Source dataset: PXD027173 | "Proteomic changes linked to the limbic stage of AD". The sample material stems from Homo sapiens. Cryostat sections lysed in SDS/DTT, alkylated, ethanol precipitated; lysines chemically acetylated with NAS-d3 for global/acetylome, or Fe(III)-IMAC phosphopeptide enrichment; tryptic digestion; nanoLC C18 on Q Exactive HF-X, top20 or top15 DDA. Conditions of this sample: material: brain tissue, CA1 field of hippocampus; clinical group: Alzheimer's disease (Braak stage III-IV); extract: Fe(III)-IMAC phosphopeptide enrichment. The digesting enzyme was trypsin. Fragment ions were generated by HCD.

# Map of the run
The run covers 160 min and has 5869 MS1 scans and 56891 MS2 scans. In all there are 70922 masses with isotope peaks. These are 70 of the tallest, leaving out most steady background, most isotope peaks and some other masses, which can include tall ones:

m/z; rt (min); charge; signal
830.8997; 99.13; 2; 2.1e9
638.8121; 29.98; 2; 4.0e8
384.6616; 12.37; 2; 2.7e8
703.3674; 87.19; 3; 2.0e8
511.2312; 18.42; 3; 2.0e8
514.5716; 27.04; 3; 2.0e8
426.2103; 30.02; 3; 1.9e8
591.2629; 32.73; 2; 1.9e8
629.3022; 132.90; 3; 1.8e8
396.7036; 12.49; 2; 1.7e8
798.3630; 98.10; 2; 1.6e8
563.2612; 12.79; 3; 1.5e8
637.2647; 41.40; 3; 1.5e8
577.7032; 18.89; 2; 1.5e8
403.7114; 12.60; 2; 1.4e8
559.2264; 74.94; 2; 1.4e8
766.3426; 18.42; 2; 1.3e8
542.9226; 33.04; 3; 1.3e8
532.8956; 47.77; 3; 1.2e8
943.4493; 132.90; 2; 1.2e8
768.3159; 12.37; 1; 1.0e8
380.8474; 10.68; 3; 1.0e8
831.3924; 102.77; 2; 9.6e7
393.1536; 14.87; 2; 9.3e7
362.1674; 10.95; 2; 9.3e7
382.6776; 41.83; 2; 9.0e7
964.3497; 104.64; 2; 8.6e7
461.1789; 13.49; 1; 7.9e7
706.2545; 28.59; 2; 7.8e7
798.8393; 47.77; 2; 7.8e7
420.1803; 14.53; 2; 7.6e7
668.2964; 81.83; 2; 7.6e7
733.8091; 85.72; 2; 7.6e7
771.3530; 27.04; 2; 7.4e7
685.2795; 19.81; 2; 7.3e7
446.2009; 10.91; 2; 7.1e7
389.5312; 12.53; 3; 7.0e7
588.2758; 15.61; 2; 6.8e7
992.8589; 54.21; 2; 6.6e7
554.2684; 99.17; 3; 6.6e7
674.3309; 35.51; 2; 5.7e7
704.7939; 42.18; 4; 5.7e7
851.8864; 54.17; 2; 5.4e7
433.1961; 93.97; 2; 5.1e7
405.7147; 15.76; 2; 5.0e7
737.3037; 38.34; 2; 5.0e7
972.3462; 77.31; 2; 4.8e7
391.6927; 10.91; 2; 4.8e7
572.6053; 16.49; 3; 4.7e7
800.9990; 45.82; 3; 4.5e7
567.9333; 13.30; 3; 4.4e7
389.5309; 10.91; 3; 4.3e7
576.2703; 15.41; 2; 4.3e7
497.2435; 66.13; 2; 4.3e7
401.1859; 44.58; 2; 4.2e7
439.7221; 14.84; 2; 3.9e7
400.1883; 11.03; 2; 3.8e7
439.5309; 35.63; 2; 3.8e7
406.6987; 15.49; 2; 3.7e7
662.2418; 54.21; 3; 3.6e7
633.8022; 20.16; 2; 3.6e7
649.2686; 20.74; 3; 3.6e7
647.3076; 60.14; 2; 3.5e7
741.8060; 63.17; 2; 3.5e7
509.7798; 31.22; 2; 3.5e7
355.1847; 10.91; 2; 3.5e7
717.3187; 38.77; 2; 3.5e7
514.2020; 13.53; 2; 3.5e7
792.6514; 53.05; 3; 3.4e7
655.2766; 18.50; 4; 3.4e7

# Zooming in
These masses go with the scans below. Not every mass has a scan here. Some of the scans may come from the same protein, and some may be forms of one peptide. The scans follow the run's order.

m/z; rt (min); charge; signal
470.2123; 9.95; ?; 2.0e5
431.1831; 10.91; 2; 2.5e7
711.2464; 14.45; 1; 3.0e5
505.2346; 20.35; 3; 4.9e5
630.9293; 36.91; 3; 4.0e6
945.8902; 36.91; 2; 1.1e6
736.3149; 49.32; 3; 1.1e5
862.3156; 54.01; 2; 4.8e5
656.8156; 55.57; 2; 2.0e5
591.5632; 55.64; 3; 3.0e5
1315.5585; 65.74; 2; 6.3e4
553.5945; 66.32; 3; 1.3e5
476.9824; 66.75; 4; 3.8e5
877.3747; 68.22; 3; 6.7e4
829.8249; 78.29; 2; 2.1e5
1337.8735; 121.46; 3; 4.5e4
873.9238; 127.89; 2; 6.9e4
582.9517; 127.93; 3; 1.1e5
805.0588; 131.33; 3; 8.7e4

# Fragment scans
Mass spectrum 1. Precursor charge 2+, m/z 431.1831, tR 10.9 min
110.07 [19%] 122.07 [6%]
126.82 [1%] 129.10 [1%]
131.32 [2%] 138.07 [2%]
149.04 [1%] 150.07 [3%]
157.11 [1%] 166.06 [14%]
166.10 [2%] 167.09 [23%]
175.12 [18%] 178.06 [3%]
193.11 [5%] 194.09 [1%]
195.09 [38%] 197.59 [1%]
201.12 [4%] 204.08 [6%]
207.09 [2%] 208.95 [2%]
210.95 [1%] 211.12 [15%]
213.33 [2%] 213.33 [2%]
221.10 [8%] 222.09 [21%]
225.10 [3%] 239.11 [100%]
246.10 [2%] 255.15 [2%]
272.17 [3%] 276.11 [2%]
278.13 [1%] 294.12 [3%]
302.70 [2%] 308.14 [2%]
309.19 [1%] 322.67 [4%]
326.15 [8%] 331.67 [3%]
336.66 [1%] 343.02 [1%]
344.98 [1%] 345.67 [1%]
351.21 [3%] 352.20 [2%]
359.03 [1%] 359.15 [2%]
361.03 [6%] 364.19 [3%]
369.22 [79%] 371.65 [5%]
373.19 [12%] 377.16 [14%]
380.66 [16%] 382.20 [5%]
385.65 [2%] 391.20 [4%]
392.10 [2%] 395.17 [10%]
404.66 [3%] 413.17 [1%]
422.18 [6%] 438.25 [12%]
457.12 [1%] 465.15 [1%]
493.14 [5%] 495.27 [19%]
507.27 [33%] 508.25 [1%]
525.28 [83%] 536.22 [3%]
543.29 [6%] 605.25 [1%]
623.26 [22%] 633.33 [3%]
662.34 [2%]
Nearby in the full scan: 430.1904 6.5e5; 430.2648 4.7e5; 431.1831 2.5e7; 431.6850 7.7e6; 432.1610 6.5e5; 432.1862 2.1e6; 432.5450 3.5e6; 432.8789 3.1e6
Shortlist:
- THSS[Phospho]PPR	near certain
Peak identities: H immonium 110.07, y1-H2O+ 157.11, y1+ 175.12, internal-HS-H2O 207.09, a2+ 211.12, b2-H2O+ 221.10, internal-HS 225.10, b2+ 239.11, y2-NH3+ 255.15, y2+ 272.17, b3-H2O+ 308.14, b3+ 326.15, y6-H3PO4++ 331.67, y3-H2O+ 351.21, y3-NH3+ 352.20, y3+ 369.22, y6-H2O++ 371.65, y6++ 380.66, p-H3PO4++ 382.20, internal-HSS[Phospho] 392.10, b4-H3PO4+ 395.17, p-H2O++ 422.18, y4-H3PO4+ 438.25, a4+ 465.15, b4+ 493.14, y5-H3PO4+ 525.28, y4+ 536.22, y5-H2O+ 605.25, y5+ 623.26, y6-H3PO4+ 662.34

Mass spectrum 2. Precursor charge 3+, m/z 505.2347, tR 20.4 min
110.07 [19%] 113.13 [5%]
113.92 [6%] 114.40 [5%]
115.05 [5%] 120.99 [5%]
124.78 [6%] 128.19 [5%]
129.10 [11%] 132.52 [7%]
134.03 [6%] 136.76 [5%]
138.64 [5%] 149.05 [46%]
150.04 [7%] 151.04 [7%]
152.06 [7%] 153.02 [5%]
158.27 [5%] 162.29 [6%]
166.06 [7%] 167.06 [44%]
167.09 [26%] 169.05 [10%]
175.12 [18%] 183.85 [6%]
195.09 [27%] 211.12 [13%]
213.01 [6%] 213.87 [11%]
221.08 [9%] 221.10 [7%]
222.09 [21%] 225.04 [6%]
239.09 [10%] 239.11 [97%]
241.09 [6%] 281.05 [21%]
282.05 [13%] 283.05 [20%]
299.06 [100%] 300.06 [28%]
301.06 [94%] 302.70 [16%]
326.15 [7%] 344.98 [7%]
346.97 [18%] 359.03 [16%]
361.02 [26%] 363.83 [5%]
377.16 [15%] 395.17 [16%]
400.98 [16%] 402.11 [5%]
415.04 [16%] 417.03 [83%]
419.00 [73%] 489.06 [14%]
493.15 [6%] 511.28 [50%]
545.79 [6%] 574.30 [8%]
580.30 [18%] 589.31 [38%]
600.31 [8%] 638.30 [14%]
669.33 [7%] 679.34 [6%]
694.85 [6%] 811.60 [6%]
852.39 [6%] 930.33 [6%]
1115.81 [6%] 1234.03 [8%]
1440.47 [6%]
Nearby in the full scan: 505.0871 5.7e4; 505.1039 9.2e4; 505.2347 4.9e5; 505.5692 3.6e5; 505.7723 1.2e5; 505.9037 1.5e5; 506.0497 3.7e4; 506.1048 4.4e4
Relative to scan 1, the neutral mass is about 652.33 Da heavier. Recurring here: that scan's b2+, b3+, b4+ and y1+.
Shortlist:
- THSS[Phospho]PPRAPSSPGR	very likely
Peak identities: H immonium 110.07, y1+ 175.12, a2+ 211.12, b2-H2O+ 221.10, b2+ 239.11, b3+ 326.15, b4-H3PO4+ 395.17, b4+ 493.15, y10++ 511.28, y11-H3PO4++ 545.79, y12-H3PO4++ 589.31, y6+ 600.31, y12++ 638.30

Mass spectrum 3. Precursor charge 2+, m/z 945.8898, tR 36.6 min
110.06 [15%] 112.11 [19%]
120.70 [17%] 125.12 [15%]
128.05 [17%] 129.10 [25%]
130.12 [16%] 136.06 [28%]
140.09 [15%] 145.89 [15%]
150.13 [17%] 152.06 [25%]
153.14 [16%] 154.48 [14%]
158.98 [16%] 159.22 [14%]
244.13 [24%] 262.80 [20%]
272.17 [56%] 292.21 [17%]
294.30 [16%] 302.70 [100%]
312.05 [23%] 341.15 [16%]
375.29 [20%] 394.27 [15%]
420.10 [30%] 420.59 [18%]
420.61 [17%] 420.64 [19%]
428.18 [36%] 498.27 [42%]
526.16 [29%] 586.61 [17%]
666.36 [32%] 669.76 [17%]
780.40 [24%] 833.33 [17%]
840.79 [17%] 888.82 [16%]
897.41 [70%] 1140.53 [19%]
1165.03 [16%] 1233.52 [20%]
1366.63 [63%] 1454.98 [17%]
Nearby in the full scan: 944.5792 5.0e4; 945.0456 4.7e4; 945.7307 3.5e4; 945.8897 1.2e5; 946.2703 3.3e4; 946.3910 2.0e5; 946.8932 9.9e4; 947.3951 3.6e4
Shortlist:
- DKDS[Phospho]PETEENPAPEPR	very likely
Peak identities: b2+ 244.13, y2+ 272.17, b3-H2O+ 341.15, b4-H3PO4+ 428.18, y4+ 498.27, b4+ 526.16, y6+ 666.36, y7+ 780.40

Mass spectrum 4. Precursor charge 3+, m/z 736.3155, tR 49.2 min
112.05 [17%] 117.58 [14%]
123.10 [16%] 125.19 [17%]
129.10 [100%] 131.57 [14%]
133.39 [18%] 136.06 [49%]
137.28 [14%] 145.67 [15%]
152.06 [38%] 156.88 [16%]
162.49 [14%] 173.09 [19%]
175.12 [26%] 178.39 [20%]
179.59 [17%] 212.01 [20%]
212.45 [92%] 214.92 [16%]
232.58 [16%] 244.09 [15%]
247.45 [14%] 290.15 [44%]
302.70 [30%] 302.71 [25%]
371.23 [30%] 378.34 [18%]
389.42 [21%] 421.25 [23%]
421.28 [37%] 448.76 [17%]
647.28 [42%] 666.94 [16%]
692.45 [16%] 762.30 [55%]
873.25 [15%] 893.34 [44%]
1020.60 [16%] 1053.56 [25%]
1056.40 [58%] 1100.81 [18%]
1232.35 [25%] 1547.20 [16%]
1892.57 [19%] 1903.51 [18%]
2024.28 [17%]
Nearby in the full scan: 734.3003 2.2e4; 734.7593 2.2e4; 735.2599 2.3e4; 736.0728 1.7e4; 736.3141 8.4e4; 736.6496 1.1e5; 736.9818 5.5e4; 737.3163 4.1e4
Shortlist:
- KLEKQN[Deamidated]S[Phospho]LEYMDQNDDR	likely
- KLEKQ[Deamidated]NS[Phospho]LEYMDQNDDR	long shot
Peak identities for the leading candidate: y1+ 175.12, y2+ 290.15, b3+ 371.23, y5+ 647.28, y6+ 762.30, y7+ 893.34, b9-H3PO4+ 1053.56, y8+ 1056.40

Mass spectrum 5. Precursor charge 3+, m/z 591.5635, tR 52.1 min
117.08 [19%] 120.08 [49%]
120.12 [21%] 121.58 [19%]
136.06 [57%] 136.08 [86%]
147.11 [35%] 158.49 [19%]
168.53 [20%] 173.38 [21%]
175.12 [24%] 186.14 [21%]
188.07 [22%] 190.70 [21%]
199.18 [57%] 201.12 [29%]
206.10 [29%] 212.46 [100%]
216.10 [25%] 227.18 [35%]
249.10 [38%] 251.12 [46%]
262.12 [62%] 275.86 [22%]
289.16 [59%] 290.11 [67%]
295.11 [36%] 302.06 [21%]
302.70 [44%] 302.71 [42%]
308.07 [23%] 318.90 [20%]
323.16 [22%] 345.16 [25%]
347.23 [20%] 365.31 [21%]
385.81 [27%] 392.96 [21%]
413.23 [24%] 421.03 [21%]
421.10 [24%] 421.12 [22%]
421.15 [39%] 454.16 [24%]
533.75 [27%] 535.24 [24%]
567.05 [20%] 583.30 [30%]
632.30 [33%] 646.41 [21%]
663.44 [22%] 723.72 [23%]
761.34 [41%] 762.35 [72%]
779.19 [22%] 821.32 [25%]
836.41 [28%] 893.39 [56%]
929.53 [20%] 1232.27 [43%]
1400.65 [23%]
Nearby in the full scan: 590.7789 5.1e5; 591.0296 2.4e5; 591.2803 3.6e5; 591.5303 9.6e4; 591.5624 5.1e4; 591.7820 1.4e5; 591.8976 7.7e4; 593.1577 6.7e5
Shortlist: unknown

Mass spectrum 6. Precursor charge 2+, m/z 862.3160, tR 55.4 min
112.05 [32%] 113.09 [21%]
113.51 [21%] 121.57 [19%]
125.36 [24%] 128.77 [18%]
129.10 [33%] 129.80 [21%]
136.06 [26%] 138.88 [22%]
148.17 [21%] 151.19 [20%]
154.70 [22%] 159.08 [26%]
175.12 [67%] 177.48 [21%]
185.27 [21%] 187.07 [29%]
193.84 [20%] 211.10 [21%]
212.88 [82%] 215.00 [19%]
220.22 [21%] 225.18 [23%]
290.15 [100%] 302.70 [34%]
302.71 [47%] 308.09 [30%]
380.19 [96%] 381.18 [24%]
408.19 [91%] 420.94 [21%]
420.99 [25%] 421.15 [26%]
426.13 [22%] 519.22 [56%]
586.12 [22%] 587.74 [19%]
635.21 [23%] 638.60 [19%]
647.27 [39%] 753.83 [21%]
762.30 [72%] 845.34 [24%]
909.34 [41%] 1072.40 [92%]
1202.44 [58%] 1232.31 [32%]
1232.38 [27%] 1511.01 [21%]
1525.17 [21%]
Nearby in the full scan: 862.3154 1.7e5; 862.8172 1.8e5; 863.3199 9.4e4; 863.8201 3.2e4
Shortlist:
- QNS[Phospho]LEYM[Oxidation]DQNDDR	near certain
Peak identities: y1+ 175.12, y2+ 290.15, internal-YM[Oxidation]D 426.13, y4+ 519.22, b5-NH3+ 635.21, y5+ 647.27, y6+ 762.30, y7-CH4SO+ 845.34, y7+ 909.34, y8+ 1072.40

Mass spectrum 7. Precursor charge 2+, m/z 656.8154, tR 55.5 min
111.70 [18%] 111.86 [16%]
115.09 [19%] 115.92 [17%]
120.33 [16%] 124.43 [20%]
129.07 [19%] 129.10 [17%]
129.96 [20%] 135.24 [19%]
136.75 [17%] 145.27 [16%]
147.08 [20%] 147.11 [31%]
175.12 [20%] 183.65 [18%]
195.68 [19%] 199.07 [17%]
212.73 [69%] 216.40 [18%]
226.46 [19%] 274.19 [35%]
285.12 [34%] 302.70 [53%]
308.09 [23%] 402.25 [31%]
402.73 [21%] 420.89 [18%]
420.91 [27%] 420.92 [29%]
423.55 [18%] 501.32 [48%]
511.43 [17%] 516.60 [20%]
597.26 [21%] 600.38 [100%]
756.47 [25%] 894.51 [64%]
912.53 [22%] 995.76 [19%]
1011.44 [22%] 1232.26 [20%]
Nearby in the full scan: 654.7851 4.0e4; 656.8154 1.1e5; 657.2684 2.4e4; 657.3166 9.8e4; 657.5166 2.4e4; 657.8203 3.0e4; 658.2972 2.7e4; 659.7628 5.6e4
Shortlist:
- GASSS[Phospho]SGVVVQVR	toss-up
- GASSSS[Phospho]GVVVQVR	long shot
- GASS[Phospho]SSGVVVQVR	long shot
These differ only in where the modification sits.
Peak identities for the leading candidate: b2+ 129.07, y1+ 175.12, y2+ 274.19, b4-H2O+ 285.12, y3+ 402.25, y4+ 501.32, y5+ 600.38, y7+ 756.47, y9-H3PO4+ 912.53

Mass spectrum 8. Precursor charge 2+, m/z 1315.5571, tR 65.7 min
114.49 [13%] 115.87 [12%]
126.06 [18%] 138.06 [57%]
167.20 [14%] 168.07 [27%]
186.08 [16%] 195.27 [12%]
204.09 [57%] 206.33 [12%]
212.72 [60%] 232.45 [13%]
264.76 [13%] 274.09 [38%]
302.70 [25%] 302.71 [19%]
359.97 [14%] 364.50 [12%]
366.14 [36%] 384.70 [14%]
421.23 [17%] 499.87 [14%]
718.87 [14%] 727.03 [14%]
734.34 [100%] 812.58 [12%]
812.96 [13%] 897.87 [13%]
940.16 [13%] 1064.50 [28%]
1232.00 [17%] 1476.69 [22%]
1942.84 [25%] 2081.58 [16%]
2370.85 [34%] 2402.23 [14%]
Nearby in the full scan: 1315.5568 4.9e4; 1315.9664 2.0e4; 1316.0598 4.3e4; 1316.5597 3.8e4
Shortlist:
- SPSEESAPTTS[Phospho]PESVSGSVPSSGSSGR	long shot
- S[Phospho]PSEESAPTTSPESVSGSVPSSGSSGR	long shot
These differ only in where the modification sits.
Peak identities for the leading candidate: y8+ 734.34, y12+ 1064.50, y16+ 1476.69, y20+ 1942.84

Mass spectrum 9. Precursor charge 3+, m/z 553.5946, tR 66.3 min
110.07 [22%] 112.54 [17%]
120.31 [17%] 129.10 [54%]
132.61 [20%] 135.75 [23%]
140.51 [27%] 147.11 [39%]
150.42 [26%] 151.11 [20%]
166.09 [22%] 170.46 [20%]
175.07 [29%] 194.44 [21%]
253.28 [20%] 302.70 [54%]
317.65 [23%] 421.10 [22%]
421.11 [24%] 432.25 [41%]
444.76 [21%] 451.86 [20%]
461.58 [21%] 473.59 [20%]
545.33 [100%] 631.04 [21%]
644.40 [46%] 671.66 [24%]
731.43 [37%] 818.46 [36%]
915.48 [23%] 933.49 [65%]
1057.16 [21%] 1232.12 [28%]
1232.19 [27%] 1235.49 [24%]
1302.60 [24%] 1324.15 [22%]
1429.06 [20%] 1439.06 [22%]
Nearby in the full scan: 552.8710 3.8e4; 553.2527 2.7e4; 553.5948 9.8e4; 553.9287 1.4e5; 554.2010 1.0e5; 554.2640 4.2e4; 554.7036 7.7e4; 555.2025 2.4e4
Shortlist:
- M[Oxidation]SKS[Phospho]PVDSSVLEGVK	likely
- M[Oxidation]S[Phospho]KSPVDSSVLEGVK	long shot
These differ only in where the modification sits.
Peak identities for the leading candidate: y1-H2O+ 129.10, y1+ 147.11, y4+ 432.25, y5+ 545.33, y6+ 644.40, y7+ 731.43, y8+ 818.46, y9-H2O+ 915.48, y9+ 933.49

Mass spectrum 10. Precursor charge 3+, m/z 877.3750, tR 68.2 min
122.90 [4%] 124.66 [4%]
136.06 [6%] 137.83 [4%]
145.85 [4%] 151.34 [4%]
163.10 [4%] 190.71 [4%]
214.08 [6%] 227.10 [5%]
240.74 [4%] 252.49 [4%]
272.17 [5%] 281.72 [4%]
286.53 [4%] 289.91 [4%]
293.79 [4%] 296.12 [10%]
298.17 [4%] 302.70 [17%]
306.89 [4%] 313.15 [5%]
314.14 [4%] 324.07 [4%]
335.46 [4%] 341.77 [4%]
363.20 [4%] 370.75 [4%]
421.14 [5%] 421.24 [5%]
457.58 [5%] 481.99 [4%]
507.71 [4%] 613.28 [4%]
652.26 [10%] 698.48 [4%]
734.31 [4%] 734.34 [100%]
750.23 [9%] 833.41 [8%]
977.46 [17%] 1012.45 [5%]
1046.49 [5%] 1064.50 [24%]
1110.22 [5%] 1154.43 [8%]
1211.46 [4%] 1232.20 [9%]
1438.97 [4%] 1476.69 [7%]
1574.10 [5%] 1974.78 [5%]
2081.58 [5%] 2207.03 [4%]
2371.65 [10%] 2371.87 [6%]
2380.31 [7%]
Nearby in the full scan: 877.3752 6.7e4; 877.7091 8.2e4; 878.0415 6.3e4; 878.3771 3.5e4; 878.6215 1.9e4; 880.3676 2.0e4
Shortlist:
- S[Phospho]PSEESAPTTSPESVSGSVPSSGSSGR	toss-up
- SPS[Phospho]EESAPTTSPESVSGSVPSSGSSGR	long shot
- SPSEES[Phospho]APTTSPESVSGSVPSSGSSGR	long shot
These differ only in where the modification sits.
Peak identities for the leading candidate: internal-PE 227.10, internal-PSE-H2O 296.12, internal-PSE 314.14, internal-PTTSPE 613.28, y8+ 734.34, b7-H2O+ 750.23, y9+ 833.41, y11+ 977.46, y12-H2O+ 1046.49, y12+ 1064.50, b11+ 1154.43, y16+ 1476.69

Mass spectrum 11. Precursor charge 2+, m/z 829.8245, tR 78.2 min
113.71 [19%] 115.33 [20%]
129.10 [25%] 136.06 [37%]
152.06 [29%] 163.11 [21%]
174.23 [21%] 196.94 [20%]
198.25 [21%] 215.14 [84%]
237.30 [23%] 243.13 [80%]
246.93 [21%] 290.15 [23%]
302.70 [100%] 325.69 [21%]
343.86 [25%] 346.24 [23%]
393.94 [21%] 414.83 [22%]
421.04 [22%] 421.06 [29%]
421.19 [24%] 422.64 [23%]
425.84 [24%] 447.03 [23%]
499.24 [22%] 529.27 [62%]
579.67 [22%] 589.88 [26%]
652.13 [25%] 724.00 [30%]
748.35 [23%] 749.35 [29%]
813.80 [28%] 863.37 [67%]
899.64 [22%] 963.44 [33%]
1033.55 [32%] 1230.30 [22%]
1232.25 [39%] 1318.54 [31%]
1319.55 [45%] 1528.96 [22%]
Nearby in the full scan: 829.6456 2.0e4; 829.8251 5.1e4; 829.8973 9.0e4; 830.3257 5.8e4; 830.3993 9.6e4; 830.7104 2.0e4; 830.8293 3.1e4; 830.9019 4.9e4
Shortlist:
- LEGDS[Phospho]DVDSELEDR	very likely
Peak identities: a2+ 215.14, b2+ 243.13, y2+ 290.15, y6+ 748.35, y7+ 863.37, y12-H3PO4+ 1318.54, y12-H3PO4+ M+1 1319.55

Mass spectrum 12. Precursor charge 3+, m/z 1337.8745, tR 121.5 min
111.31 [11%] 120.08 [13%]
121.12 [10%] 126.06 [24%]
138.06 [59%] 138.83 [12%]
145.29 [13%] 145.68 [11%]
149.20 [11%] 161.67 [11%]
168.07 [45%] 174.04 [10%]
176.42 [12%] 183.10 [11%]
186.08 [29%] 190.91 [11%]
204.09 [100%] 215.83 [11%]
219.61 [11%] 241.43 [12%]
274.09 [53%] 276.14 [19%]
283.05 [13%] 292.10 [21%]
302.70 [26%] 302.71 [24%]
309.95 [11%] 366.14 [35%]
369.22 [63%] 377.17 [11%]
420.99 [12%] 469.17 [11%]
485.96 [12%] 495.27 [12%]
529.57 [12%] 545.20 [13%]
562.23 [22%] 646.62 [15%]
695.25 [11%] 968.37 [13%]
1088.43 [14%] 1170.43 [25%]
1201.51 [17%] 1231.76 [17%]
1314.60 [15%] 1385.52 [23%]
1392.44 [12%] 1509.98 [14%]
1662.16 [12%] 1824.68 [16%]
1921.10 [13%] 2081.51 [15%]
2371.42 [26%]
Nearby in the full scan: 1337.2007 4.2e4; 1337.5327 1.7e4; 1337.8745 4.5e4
Shortlist:
- GDFQNPGDQELLSSEENYYSTSYSQSDSQC[Carbamidomethyl]GS[Phospho]PPR as its M+2 isotope	very likely
Peak identities: F immonium 120.08, y3+ 369.22, y5-H3PO4+ 495.27, b5-NH3+ 545.20, b5+ 562.23, y8+ 968.37, b10+ 1088.43, y10+ 1170.43, b11+ 1201.51, b12+ 1314.60, y12+ 1385.52

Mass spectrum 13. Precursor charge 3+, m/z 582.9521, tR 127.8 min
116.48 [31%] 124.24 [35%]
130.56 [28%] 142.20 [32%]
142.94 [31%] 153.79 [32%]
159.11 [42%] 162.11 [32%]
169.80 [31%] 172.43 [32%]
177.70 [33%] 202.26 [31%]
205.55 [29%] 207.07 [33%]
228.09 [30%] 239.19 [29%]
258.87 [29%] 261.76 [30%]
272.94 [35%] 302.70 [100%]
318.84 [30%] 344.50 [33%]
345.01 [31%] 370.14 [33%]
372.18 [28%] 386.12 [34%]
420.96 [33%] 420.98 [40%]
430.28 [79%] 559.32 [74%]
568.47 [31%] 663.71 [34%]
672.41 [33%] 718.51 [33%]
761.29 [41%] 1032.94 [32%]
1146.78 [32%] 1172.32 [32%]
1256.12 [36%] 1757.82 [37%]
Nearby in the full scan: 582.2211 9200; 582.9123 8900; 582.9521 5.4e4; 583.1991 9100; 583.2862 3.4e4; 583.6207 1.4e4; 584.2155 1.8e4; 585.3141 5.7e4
Shortlist:
- S[Phospho]IHEVDISNLEAALR	very likely
Peak identities: y4+ 430.28, y5+ 559.32, y6+ 672.41, b6+ 761.29

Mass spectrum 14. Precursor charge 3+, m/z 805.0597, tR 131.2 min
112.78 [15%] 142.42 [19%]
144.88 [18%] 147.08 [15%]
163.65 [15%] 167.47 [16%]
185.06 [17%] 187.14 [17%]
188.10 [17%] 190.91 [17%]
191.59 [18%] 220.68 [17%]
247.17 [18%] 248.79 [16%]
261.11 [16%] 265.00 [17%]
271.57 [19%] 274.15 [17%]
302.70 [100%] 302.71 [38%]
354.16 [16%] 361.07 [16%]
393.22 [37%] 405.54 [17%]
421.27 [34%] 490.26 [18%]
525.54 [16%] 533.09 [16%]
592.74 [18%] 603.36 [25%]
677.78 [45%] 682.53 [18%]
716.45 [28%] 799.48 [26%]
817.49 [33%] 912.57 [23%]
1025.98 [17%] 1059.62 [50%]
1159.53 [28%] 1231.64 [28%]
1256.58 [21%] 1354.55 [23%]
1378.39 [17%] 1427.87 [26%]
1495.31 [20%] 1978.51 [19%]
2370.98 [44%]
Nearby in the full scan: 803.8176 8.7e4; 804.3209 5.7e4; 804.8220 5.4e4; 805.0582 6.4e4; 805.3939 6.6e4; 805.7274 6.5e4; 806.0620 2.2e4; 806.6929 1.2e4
Shortlist:
- AAHLPLLTIEPPSDS[Phospho]SVDLSDR	toss-up
- AAHLPLLTIEPPSDSS[Phospho]VDLSDR	toss-up
- AAHLPLLTIEPPS[Phospho]DSSVDLSDR	long shot
These differ only in where the modification sits.
Peak identities for the leading candidate: b4+ 393.22, y4+ 490.26, b6+ 603.36, y12++ 677.78, b7+ 716.45, b8-H2O+ 799.48, b8+ 817.49, b9-H2O+ 912.57, b10+ 1059.62, y11-H3PO4+ 1159.53, y12-H3PO4+ 1256.58, y12+ 1354.55

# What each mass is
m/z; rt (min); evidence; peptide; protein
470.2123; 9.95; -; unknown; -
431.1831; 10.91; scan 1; THSS[Phospho]PPR; HEPACAM
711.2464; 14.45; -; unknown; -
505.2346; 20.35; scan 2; THSS[Phospho]PPRAPSSPGR; HEPACAM
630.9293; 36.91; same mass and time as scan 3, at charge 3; DKDS[Phospho]PETEENPAPEPR; HEPACAM
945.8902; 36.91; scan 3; DKDS[Phospho]PETEENPAPEPR; HEPACAM
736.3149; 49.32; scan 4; KLEKQN[Deamidated]S[Phospho]LEYMDQNDDR (uncertain); HEPACAM
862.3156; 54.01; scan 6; QNS[Phospho]LEYM[Oxidation]DQNDDR; HEPACAM
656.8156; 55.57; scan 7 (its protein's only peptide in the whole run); GASSS[Phospho]SGVVVQVR (site uncertain); STUM (rests on one peptide)
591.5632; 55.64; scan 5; unknown; -
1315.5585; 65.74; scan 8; SPSEESAPTTS[Phospho]PESVSGSVPSSGSSGR (only a guess); RAD23A, if the peptide is right
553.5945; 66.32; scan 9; M[Oxidation]SKS[Phospho]PVDSSVLEGVK (site uncertain); PEX5L
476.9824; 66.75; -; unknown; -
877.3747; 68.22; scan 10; S[Phospho]PSEESAPTTSPESVSGSVPSSGSSGR (only a guess); RAD23A, if the peptide is right
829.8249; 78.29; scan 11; LEGDS[Phospho]DVDSELEDR; MYO18A
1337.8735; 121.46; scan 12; GDFQNPGDQELLSSEENYYSTSYSQSDSQC[Carbamidomethyl]GS[Phospho]PPR as its M+2 isotope; ARHGAP12
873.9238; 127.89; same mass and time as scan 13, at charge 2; S[Phospho]IHEVDISNLEAALR; PLEKHA6
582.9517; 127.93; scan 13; S[Phospho]IHEVDISNLEAALR; PLEKHA6
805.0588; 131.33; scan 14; AAHLPLLTIEPPSDS[Phospho]SVDLSDR (site uncertain); IQSEC2

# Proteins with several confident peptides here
- Scans 1, 2, 3, 4 and 6: 5 peptides of Hepatic and glial cell adhesion molecule (HEPACAM, Q14CZ8). These scans cover residues 272-288, 315-330 and 374-387 of its 416 residues.